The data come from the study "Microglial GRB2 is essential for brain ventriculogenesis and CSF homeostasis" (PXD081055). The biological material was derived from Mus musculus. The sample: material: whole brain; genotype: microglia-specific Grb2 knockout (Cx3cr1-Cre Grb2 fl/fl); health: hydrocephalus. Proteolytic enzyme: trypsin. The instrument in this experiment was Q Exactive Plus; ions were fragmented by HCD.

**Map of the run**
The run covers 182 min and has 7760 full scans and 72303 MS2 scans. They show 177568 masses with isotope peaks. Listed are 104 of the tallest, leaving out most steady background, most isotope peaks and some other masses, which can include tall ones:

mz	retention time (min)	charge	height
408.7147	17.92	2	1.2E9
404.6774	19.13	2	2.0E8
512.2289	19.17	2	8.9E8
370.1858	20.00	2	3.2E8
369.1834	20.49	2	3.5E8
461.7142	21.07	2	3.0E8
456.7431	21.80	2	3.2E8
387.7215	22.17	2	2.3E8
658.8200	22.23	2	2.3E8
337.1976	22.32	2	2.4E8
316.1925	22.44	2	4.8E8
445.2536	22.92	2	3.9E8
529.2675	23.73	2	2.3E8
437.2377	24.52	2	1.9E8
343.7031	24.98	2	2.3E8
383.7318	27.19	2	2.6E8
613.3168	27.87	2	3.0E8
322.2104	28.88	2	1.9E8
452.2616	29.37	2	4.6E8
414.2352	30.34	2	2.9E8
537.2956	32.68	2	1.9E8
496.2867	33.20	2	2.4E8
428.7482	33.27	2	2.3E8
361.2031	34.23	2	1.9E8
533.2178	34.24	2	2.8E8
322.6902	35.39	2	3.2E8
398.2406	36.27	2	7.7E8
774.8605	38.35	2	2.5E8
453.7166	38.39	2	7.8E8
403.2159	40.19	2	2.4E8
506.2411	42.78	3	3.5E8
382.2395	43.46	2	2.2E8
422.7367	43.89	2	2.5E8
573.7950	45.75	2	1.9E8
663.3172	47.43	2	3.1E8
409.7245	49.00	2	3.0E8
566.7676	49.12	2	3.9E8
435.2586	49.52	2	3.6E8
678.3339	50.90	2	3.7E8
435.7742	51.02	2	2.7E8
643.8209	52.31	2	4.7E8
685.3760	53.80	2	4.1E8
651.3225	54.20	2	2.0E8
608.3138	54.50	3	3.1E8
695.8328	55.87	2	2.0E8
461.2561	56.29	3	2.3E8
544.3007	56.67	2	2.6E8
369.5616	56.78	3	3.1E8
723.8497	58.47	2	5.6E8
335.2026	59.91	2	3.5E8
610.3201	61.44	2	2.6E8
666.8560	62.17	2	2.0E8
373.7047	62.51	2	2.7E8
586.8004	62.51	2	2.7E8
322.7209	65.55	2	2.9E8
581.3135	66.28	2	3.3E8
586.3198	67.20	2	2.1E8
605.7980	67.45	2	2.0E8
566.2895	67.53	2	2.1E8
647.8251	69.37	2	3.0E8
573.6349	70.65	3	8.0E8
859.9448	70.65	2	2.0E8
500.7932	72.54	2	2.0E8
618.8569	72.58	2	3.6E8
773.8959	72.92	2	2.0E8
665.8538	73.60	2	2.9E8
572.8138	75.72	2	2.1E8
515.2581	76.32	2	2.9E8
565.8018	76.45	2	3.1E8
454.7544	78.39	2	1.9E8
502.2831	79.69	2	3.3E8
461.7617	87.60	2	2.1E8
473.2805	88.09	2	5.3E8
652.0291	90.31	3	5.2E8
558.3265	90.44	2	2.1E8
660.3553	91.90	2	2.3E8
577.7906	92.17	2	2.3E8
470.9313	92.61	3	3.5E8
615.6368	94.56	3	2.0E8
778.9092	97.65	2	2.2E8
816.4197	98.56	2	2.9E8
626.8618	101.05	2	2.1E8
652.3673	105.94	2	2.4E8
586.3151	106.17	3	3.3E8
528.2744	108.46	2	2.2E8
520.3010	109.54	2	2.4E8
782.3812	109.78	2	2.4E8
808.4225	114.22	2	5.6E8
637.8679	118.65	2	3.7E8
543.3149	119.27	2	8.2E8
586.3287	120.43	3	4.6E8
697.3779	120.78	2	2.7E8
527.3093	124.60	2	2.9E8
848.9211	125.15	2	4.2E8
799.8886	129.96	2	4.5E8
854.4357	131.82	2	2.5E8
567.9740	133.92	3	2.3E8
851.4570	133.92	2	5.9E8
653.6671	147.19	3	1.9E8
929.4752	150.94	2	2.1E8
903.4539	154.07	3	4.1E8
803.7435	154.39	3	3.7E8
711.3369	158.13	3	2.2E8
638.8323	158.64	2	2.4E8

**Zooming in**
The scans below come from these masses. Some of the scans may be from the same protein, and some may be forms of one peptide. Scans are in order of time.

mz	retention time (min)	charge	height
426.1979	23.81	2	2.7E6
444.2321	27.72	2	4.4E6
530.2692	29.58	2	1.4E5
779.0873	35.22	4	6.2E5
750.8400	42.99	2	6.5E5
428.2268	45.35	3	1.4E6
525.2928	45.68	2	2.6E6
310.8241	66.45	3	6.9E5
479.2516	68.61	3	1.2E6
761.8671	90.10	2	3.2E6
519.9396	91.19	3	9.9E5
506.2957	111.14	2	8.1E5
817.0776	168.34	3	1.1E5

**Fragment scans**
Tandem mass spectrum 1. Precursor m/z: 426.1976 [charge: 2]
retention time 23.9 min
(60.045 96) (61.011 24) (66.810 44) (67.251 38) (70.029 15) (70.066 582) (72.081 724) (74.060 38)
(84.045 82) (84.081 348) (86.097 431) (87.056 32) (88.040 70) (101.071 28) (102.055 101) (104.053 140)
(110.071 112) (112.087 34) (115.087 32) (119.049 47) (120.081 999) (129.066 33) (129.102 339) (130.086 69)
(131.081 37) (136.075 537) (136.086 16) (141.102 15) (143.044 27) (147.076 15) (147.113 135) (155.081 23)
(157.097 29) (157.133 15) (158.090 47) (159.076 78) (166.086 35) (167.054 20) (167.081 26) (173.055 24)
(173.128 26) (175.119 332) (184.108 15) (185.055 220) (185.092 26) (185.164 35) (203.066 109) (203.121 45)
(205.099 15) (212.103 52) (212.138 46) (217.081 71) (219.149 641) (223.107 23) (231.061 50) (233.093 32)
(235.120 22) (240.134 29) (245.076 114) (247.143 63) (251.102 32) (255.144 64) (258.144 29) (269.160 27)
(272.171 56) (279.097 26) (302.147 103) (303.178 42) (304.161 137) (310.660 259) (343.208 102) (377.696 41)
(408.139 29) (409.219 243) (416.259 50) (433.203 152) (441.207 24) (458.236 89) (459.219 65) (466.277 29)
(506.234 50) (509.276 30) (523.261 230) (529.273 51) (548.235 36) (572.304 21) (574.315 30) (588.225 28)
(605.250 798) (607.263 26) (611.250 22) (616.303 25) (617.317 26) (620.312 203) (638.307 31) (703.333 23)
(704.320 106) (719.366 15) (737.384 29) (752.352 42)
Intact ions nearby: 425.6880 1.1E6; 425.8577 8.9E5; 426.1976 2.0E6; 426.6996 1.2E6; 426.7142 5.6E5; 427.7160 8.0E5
Assigned peaks: y1 +R = 175.119; y3 +EE = 433.203; y5 +GD = 605.250; y6 +V = 704.320; b2 +FV = 247.143; b3 +G = 304.161; b5 +DE = 548.235; y1-17 = 158.090; y5-17 = 588.225; a2 = 219.149; imm(V) = 72.081; imm(E-18) = 84.045; imm(D) = 88.040; imm(E) = 102.055; imm(R-17) = 112.087; imm(F) = 120.081
Peptide candidates: {"FVGDEER": "near certain"}

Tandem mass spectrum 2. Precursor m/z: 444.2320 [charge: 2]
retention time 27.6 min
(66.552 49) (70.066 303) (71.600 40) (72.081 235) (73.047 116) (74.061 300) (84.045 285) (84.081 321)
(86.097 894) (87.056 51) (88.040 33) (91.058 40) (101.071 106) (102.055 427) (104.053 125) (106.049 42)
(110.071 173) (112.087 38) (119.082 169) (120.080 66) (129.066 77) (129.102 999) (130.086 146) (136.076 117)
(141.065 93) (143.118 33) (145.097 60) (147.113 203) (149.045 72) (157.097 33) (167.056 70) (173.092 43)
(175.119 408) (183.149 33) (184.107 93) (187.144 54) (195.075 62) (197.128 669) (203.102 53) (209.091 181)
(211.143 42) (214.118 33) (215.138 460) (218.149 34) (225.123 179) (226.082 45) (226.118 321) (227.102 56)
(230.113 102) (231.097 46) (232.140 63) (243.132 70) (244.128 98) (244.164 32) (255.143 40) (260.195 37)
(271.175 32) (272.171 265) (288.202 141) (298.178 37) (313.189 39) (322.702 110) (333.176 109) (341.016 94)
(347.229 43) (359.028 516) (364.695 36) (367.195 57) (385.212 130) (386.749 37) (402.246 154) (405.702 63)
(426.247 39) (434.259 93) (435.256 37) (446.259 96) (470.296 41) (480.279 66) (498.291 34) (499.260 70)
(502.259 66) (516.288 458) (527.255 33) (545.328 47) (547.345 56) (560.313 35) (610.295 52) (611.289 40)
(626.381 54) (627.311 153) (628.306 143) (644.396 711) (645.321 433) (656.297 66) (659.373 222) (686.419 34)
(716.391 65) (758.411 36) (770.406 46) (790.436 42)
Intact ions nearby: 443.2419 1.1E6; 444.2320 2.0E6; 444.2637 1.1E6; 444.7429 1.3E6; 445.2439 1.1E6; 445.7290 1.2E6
Assigned peaks: y1 +R = 175.119; y2 +I = 288.202; y3 +N = 402.246; y4 +N = 516.288; y5 +E = 645.321; y6 +L = 758.411; b2 +EL = 243.132; y2-17 = 271.175; y4-17 = 499.260; y5-18 = 627.311; y5-17 = 628.306; b2-18 = 225.123; a1 = 102.055; a2 = 215.138; imm(E-18) = 84.045; imm(L/I) = 86.097; imm(N) = 87.056; imm(R-17) = 112.087
Peptide candidates: {"ELENNIR": "very likely"}
Probably co-isolated: TQNVLGEK [z=2] - y1 = 147.113; b2 = 230.113; y3 = 333.176; y4 = 446.259; y5 = 545.328; y6 = 659.373

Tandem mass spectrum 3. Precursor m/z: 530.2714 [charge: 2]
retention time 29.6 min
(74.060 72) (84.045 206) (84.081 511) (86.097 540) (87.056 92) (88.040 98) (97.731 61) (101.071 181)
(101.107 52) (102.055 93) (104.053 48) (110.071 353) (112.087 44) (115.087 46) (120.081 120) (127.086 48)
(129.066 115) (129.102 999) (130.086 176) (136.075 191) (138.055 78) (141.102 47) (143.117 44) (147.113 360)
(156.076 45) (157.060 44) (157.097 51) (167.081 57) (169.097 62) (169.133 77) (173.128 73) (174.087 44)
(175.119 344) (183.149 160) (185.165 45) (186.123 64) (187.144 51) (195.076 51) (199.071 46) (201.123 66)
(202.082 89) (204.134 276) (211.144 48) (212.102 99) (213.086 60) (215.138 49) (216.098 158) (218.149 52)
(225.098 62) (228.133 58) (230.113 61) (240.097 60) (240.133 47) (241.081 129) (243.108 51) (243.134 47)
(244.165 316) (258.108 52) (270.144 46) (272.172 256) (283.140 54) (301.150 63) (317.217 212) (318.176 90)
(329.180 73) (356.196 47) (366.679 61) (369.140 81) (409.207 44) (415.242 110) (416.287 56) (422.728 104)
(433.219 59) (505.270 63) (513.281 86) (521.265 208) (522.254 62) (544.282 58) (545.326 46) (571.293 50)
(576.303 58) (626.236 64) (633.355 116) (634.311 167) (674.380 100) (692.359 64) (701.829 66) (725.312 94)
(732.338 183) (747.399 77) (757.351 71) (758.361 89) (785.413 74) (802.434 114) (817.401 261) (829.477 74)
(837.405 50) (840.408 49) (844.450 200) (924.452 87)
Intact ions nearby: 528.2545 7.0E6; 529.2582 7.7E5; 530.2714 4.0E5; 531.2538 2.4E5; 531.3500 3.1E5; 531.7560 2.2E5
Assigned peaks: y1 +K = 147.113; y2 +G = 204.134; y3 +L = 317.217; y4 +V = 416.287; y5 +E = 545.326; y7 +QE = 802.434; b2 +QE = 258.108; y1-18 = 129.102; y1-17 = 130.086; y2-18 = 186.123; y6-17^2 = 329.180; b2-18 = 240.097; b2-17 = 241.081; b3-17 = 369.140; b5-18 = 626.236; b6-18 = 725.312; a1 = 101.071; a2 = 230.113; precursor-18^2 = 521.265; imm(E-18) = 84.045; imm(K-17) = 84.081; imm(L/I) = 86.097; imm(K) = 101.107; imm(E) = 102.055
Peptide candidates: {"QEQEEVLGK": "near certain"}

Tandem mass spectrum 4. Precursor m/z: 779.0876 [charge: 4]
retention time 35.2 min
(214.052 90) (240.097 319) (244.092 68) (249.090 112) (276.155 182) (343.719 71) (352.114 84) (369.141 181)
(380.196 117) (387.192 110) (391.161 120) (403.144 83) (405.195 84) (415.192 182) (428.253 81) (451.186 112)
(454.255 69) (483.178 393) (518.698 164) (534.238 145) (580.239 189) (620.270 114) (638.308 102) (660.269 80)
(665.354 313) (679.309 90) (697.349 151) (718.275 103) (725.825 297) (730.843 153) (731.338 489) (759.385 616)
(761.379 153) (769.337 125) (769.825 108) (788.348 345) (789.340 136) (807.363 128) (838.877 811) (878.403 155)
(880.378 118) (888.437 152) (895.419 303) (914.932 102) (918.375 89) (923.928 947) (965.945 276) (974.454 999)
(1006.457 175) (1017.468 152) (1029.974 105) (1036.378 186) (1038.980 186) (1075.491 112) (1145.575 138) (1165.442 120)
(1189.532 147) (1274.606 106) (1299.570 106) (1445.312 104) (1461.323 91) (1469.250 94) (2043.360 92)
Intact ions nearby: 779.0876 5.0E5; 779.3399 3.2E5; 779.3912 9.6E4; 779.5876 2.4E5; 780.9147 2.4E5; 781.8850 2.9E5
Assigned peaks: no ion series assigned
Peptide candidates: unidentified

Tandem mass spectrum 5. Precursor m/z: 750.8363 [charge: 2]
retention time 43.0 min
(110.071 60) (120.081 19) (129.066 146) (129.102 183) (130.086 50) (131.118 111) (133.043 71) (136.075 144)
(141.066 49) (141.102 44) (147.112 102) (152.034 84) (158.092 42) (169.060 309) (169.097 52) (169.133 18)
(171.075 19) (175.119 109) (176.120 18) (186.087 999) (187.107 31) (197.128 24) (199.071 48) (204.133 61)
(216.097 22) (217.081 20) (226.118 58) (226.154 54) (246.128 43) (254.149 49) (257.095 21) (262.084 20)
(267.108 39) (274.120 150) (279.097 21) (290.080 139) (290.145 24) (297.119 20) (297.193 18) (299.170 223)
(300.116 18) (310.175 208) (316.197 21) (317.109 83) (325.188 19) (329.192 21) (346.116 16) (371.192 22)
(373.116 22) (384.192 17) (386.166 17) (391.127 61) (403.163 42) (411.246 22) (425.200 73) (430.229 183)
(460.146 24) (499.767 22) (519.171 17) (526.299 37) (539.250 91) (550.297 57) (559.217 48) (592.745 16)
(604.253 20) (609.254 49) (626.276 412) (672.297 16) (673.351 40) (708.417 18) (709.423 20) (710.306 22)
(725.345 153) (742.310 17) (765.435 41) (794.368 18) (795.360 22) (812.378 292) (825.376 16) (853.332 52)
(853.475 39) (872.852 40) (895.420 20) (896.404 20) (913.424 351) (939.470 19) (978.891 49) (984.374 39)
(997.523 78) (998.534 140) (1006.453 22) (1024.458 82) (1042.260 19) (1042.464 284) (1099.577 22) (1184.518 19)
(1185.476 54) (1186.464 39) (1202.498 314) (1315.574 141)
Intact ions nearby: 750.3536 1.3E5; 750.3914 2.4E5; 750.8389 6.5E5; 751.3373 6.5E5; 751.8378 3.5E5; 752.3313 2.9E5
Assigned peaks: y1 +K = 147.112; y2 +Y = 310.175; y3 +D = 425.200; y4 +N = 539.250; y5 +S = 626.276; y6 +V = 725.345; y7 +S = 812.378; y8 +T = 913.424; y9 +E = 1042.464; y10 +C[Carbamidomethyl] = 1202.498; y11 +L = 1315.574; b2 +GQ = 186.087; b3 +L = 299.170; y1-18 = 129.102; y1-17 = 130.086; y5-17 = 609.254; y7-18 = 794.368; y8-18 = 895.420; y8-17 = 896.404; y9-18 = 1024.458; y10-17 = 1185.476; y10-18^2 = 592.745; b2-17 = 169.060; a2 = 158.092; internal SV-18 = 169.097; internal SV = 187.107; internal LC[Carbamidomethyl]-28 = 246.128; internal C[Carbamidomethyl]E-28 = 262.084; internal LC[Carbamidomethyl] = 274.120; internal DY = 279.097; internal C[Carbamidomethyl]E = 290.080; internal SND = 317.109; internal C[Carbamidomethyl]ET-18 = 373.116; internal C[Carbamidomethyl]ET = 391.127; internal LC[Carbamidomethyl]E = 403.163; imm(C(cam)) = 133.043; imm(Y) = 136.075
Peptide candidates: {"GQLC[Carbamidomethyl]ETSVSNDYK": "near certain"}

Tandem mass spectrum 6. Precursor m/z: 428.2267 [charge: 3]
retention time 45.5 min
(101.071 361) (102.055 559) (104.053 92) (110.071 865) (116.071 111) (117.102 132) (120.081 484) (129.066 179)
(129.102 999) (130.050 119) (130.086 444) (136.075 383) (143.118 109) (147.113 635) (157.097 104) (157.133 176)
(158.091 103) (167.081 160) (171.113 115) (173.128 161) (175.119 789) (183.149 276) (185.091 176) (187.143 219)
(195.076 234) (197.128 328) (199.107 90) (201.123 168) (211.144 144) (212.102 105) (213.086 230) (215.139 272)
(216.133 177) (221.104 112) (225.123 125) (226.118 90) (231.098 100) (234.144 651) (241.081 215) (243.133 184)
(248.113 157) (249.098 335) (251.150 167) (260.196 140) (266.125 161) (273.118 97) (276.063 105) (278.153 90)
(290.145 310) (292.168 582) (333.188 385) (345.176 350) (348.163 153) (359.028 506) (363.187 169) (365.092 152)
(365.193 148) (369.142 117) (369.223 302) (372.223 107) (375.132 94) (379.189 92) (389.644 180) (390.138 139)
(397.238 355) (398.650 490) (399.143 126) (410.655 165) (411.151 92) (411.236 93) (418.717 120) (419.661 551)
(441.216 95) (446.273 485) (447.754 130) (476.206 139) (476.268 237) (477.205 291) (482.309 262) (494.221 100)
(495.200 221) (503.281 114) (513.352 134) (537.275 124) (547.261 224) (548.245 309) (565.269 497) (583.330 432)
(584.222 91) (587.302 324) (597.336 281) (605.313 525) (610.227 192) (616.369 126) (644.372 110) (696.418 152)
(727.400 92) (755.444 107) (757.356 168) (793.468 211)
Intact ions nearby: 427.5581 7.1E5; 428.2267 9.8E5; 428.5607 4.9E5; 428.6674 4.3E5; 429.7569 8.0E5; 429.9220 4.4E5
Assigned peaks: y1 +K = 147.113; y2 +S = 234.144; y3 +E = 363.187; y4 +L = 476.268; y5 +E = 605.313; b2 +QH = 266.125; b3 +V = 365.193; b5 +EA = 565.269; y1-18 = 129.102; y1-17 = 130.086; y2-18 = 216.133; y3-18 = 345.176; y5-18 = 587.302; b2-18 = 248.113; b2-17 = 249.098; b3-17 = 348.163; b4-17 = 477.205; b5-18 = 547.261; b5-17 = 548.245; a1 = 101.071; a5 = 537.275; imm(E) = 102.055; imm(H) = 110.071
Peptide candidates: {"QHVEAIELESK": "near certain"}

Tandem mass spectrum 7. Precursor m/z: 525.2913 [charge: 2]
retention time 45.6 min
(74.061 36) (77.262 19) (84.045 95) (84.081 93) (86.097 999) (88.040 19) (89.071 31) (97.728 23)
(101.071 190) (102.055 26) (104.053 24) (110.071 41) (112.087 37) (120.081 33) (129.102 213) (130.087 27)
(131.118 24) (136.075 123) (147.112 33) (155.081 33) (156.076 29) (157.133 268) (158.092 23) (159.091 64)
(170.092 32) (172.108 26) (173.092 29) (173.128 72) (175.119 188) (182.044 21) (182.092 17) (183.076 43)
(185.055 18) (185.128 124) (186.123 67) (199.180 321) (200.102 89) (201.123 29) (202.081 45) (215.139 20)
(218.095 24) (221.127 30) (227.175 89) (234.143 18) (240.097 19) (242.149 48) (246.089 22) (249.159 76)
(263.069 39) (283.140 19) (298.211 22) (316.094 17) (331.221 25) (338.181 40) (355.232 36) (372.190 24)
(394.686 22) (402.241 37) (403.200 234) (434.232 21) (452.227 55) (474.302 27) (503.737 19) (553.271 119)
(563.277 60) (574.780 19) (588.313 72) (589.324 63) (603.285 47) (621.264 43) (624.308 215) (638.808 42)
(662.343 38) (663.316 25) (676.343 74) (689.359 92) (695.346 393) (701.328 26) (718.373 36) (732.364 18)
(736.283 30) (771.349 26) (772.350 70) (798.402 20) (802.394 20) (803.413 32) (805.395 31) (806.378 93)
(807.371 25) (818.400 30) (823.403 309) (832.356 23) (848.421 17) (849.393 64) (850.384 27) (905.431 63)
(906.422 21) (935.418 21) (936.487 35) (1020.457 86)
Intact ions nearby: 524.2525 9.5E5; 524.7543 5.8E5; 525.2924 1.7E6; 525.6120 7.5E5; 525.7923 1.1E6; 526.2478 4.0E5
Assigned peaks: y1 +R = 175.119; y2 +Y = 338.181; y3 +N = 452.227; y4 +T = 553.271; y5 +A = 624.308; y6 +A = 695.346; y7 +Q = 823.403; y8 +L = 936.487; b2 +LL = 227.175; b3 +Q = 355.232; y1-17 = 158.092; y7-18 = 805.395; y7-17 = 806.378; y7-18^2 = 403.200; a2 = 199.180; internal AT-18 = 155.081; internal QA-28 = 172.108; internal AT = 173.092; internal QA = 200.102; internal LQ = 242.149; internal QAAT = 372.190; imm(T) = 74.061; imm(Q-17) = 84.045; imm(L/I) = 86.097; imm(Q) = 101.071; imm(R-17) = 112.087; imm(Y) = 136.075
Peptide candidates: {"LLQAATNYR": "near certain"}

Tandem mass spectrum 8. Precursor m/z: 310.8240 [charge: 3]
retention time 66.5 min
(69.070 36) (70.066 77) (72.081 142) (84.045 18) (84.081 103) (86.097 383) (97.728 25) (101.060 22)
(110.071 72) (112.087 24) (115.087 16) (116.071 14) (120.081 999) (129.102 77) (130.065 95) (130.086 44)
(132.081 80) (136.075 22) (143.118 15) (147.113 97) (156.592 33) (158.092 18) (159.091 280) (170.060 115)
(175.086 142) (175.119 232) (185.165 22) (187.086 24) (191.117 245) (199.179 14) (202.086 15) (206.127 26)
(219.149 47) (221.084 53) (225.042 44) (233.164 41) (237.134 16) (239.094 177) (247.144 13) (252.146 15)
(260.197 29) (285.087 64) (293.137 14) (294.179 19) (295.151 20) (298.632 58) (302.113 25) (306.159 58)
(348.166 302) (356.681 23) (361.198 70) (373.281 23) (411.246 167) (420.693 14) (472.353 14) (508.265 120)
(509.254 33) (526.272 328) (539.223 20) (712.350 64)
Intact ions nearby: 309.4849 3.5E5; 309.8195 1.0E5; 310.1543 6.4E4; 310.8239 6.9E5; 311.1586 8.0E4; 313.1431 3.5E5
Assigned peaks: y1 +R = 175.119; y2^2 +H = 156.592; y3 +V = 411.246; y3^2 = 206.127; y4 +D = 526.272; y5 +W = 712.350; y5^2 = 356.681; y1-17 = 158.092; y2-17 = 295.151; y4-18 = 508.265; y5-17^2 = 348.166; a2 = 191.117; internal VH = 237.134; internal WD = 302.113; imm(V) = 72.081; imm(H) = 110.071; imm(R-17) = 112.087; imm(F) = 120.081; imm(W) = 159.091
Peptide candidates: {"AFWDVHR": "near certain"}

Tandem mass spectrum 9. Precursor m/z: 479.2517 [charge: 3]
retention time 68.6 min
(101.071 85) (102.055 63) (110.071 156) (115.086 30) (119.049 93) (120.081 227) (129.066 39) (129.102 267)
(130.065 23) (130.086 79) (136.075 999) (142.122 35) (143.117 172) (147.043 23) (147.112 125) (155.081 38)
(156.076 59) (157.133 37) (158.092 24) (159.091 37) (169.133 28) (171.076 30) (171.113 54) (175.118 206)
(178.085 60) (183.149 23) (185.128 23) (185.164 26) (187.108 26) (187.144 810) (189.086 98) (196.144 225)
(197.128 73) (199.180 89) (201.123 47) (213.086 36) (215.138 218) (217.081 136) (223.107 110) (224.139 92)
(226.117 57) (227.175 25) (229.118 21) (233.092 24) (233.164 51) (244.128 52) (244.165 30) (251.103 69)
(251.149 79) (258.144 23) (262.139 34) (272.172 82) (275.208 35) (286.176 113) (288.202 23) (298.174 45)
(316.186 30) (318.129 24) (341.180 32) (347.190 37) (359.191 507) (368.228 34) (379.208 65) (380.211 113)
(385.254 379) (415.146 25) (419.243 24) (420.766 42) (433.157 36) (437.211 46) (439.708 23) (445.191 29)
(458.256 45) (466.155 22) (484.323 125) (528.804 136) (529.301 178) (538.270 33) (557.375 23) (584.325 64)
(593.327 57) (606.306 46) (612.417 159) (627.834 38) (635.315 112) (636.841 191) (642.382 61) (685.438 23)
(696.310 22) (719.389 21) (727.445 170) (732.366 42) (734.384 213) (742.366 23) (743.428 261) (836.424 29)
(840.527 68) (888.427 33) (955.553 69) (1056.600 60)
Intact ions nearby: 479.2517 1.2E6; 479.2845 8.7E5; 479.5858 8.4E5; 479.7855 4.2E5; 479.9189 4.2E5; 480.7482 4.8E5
Assigned peaks: y1 +R = 175.118; y2 +L = 288.202; y3 +P = 385.254; y4 +V = 484.323; y5 +K = 612.417; y6 +D = 727.445; y7 +L = 840.527; y7^2 = 420.766; y8 +D = 955.553; y9 +T = 1056.600; y9^2 = 528.804; y10^2 +E = 593.327; y11^2 +S = 636.841; b2 +YS = 251.103; y1-17 = 158.092; y3-17 = 368.228; y10-18^2 = 584.325; y11-18^2 = 627.834; b2-18 = 233.092; a2 = 223.107; internal SET = 318.129; internal SETD = 433.157; internal TDLD = 445.191; imm(E) = 102.055; imm(Y) = 136.075; y9^2+i = 529.301
Peptide candidates: {"YSETDLDKVPLR": "near certain"}

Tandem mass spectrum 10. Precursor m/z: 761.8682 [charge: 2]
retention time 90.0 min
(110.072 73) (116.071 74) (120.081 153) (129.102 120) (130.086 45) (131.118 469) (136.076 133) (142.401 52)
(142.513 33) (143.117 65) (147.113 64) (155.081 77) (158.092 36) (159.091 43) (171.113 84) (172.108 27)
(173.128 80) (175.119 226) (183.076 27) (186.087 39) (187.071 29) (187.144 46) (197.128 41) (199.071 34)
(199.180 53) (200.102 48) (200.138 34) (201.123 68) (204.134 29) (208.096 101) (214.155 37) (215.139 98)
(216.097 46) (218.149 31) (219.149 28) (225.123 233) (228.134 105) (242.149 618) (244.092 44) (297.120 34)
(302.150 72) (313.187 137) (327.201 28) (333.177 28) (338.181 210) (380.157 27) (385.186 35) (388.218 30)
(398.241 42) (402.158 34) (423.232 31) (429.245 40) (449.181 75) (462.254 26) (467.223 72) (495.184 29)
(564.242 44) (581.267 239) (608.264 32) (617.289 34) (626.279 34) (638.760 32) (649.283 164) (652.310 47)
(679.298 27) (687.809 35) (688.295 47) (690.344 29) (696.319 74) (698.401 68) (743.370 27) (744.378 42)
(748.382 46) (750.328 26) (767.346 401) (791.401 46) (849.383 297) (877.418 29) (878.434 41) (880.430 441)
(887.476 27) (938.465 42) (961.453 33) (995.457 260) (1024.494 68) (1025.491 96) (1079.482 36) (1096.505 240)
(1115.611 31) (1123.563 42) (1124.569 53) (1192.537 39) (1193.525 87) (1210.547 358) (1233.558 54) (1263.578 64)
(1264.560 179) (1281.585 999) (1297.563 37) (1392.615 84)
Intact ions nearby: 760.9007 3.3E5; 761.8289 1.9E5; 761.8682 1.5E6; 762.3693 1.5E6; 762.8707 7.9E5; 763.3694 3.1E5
Assigned peaks: y1 +R = 175.119; y2 +Y = 338.181; y3 +E = 467.223; y4 +N = 581.267; y5 +W = 767.346; y6 +L = 880.430; y7 +D = 995.457; y8 +T = 1096.505; y9 +N = 1210.547; y10 +A = 1281.585; b2 +LQ = 242.149; b3 +A = 313.187; y1-17 = 158.092; y4-17 = 564.242; y8-17 = 1079.482; y9-18 = 1192.537; y9-17 = 1193.525; y10-18 = 1263.578; y10-17 = 1264.560; y11-17 = 1392.615; y11-18^2 = 696.319; b2-17 = 225.123; b6-17 = 626.279; a2 = 214.155; internal QA-28 = 172.108; internal AN = 186.087; internal QA = 200.102; internal NT = 216.097; internal NE = 244.092; imm(Y) = 136.076; imm(W) = 159.091
Peptide candidates: {"LQANTDLWNEYR": "near certain"}

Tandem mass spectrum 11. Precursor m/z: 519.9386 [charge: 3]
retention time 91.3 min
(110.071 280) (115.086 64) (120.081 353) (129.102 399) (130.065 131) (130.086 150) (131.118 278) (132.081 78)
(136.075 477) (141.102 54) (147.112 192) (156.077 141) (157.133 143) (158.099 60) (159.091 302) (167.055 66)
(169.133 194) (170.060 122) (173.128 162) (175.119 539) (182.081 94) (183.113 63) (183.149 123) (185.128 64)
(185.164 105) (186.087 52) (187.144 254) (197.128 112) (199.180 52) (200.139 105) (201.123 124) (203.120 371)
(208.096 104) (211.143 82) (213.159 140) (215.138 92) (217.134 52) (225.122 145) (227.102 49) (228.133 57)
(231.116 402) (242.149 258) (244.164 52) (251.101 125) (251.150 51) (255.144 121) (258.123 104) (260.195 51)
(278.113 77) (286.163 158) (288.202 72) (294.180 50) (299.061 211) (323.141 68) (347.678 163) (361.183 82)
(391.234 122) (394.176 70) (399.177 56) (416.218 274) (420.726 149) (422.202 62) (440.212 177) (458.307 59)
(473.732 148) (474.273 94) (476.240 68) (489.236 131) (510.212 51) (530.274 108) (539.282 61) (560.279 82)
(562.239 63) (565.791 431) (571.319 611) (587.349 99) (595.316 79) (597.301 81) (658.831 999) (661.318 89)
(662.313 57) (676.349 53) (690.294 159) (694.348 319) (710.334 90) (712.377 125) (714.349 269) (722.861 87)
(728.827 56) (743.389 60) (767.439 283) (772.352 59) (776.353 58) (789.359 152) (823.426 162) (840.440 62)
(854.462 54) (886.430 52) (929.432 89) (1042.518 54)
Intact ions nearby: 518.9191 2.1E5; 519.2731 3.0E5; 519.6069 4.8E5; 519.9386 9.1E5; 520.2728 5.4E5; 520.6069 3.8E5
Assigned peaks: y1 +R = 175.119; y6^2 = 416.218; y7^2 +D = 473.732; y8^2 +I = 530.274; y9^2 +A = 565.791; y10^2 +W = 658.831; y11^2 +Q = 722.861; b2 +LQ = 242.149; y7-17 = 929.432; y8-17 = 1042.518; y11-17^2 = 714.349; b2-17 = 225.122; imm(W) = 159.091
Peptide candidates: {"LQWAIDEEELRR": "near certain"}

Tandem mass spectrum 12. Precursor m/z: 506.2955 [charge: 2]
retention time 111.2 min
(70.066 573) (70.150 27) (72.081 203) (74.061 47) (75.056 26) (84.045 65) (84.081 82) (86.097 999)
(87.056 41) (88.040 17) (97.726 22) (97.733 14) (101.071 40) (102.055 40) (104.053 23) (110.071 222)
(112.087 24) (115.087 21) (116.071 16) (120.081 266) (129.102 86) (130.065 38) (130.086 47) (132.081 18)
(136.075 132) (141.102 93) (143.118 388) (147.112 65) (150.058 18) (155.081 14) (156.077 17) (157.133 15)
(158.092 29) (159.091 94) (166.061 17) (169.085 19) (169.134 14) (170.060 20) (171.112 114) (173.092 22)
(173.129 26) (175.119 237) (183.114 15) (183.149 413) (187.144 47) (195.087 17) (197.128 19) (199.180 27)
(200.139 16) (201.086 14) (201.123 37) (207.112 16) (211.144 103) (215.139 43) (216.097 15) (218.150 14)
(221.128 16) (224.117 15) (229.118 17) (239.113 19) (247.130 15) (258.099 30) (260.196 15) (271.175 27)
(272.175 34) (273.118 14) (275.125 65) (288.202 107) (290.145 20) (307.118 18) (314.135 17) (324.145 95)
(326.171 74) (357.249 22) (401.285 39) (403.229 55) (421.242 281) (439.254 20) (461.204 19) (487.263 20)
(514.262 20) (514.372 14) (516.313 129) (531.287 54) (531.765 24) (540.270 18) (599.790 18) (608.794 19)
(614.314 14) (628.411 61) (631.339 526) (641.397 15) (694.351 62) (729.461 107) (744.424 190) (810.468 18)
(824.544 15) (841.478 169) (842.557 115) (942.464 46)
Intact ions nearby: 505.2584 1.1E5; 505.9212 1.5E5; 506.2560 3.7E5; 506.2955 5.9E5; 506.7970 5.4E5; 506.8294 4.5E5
Assigned peaks: y1 +R = 175.119; y2 +D = 290.145; y3 +L = 403.229; y4 +L = 516.313; y5 +D = 631.339; y6 +L = 744.424; y7 +P = 841.478; y7^2 = 421.242; b2 +GI = 171.112; y1-17 = 158.092; y2-17 = 273.118; y5-17 = 614.314; a2 = 143.118; internal IP-28 = 183.149; internal LD-28 = 201.123; internal IP = 211.144; internal LD = 229.118; internal PLD = 326.171; internal IPLD = 439.254; imm(P) = 70.066; imm(L/I) = 86.097; imm(D) = 88.040; imm(R-17) = 112.087
Peptide candidates: {"GIPLDLLDR": "likely", "GIPIDLLDR": "long shot"}
Leucine and isoleucine cannot be told apart here.

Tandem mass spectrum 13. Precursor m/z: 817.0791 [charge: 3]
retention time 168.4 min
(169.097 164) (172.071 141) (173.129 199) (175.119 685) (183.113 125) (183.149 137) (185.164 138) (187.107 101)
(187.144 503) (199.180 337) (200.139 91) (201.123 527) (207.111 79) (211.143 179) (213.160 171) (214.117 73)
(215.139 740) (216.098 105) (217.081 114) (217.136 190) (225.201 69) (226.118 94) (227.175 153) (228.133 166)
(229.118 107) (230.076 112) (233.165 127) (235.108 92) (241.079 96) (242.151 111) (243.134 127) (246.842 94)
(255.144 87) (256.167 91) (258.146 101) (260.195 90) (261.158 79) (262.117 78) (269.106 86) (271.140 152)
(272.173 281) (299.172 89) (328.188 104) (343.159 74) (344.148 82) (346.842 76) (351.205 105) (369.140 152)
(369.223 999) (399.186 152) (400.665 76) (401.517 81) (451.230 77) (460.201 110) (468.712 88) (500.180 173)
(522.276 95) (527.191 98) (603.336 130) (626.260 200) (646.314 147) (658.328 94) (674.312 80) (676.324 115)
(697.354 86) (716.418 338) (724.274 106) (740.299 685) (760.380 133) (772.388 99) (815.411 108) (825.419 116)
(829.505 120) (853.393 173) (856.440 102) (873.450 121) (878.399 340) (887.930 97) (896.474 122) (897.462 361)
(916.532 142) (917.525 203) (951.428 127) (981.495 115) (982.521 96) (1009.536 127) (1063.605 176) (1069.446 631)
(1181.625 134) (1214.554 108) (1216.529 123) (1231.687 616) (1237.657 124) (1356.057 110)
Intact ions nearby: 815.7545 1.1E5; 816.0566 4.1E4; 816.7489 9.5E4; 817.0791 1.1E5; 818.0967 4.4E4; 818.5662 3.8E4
Assigned peaks: y2 +LK = 260.195; y5 +VDE = 603.336; y6 +I = 716.418; y7 +I = 829.505; y8 +S = 916.532; y9 +F = 1063.605; y11 +PA = 1231.687; b2 +HM = 269.106; b4 +EE = 527.191; b5 +V = 626.260; b6 +N = 740.299; b7 +L = 853.393; b9 +TD = 1069.446; b10 +F = 1216.529; b8-18^2 = 468.712; internal IVD = 328.188; internal EVN = 343.159
Peptide candidates: {"HMEEVNLTDFPAFSIIVDELK via the M+2 peak": "near certain"}

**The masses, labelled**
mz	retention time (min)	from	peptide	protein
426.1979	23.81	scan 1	FVGDEER	Epm2aip1
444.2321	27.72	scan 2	ELENNIR	-
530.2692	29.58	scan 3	QEQEEVLGK	Syne1
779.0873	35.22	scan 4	unassigned	-
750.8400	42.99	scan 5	GQLC[Carbamidomethyl]ETSVSNDYK	Prmt8
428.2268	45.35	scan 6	QHVEAIELESK	Ktn1
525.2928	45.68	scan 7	LLQAATNYR	Mpdu1
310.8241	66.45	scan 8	AFWDVHR	Rgs6 (or a close relative)
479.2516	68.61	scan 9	YSETDLDKVPLR	Psd
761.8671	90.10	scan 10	LQANTDLWNEYR	Epm2aip1
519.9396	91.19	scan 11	LQWAIDEEELRR	Psd
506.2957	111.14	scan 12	GIPLDLLDR (I or L uncertain)	Ruvbl2 (or a close relative)
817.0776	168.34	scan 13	HMEEVNLTDFPAFSIIVDELK via the M+2 peak	Epm2aip1

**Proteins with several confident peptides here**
- Scans 1, 10 and 13: 3 peptides of EPM2A-interacting protein 1 (Epm2aip1, Q8VEH5). These scans cover residues 68-74, 426-446 and 511-522 of its 606 residues.
- Scans 9 and 11: 2 peptides of PH and SEC7 domain-containing protein 1 (Psd, Q5DTT2). These scans cover residues 282-293 and 708-719 of its 1024 residues.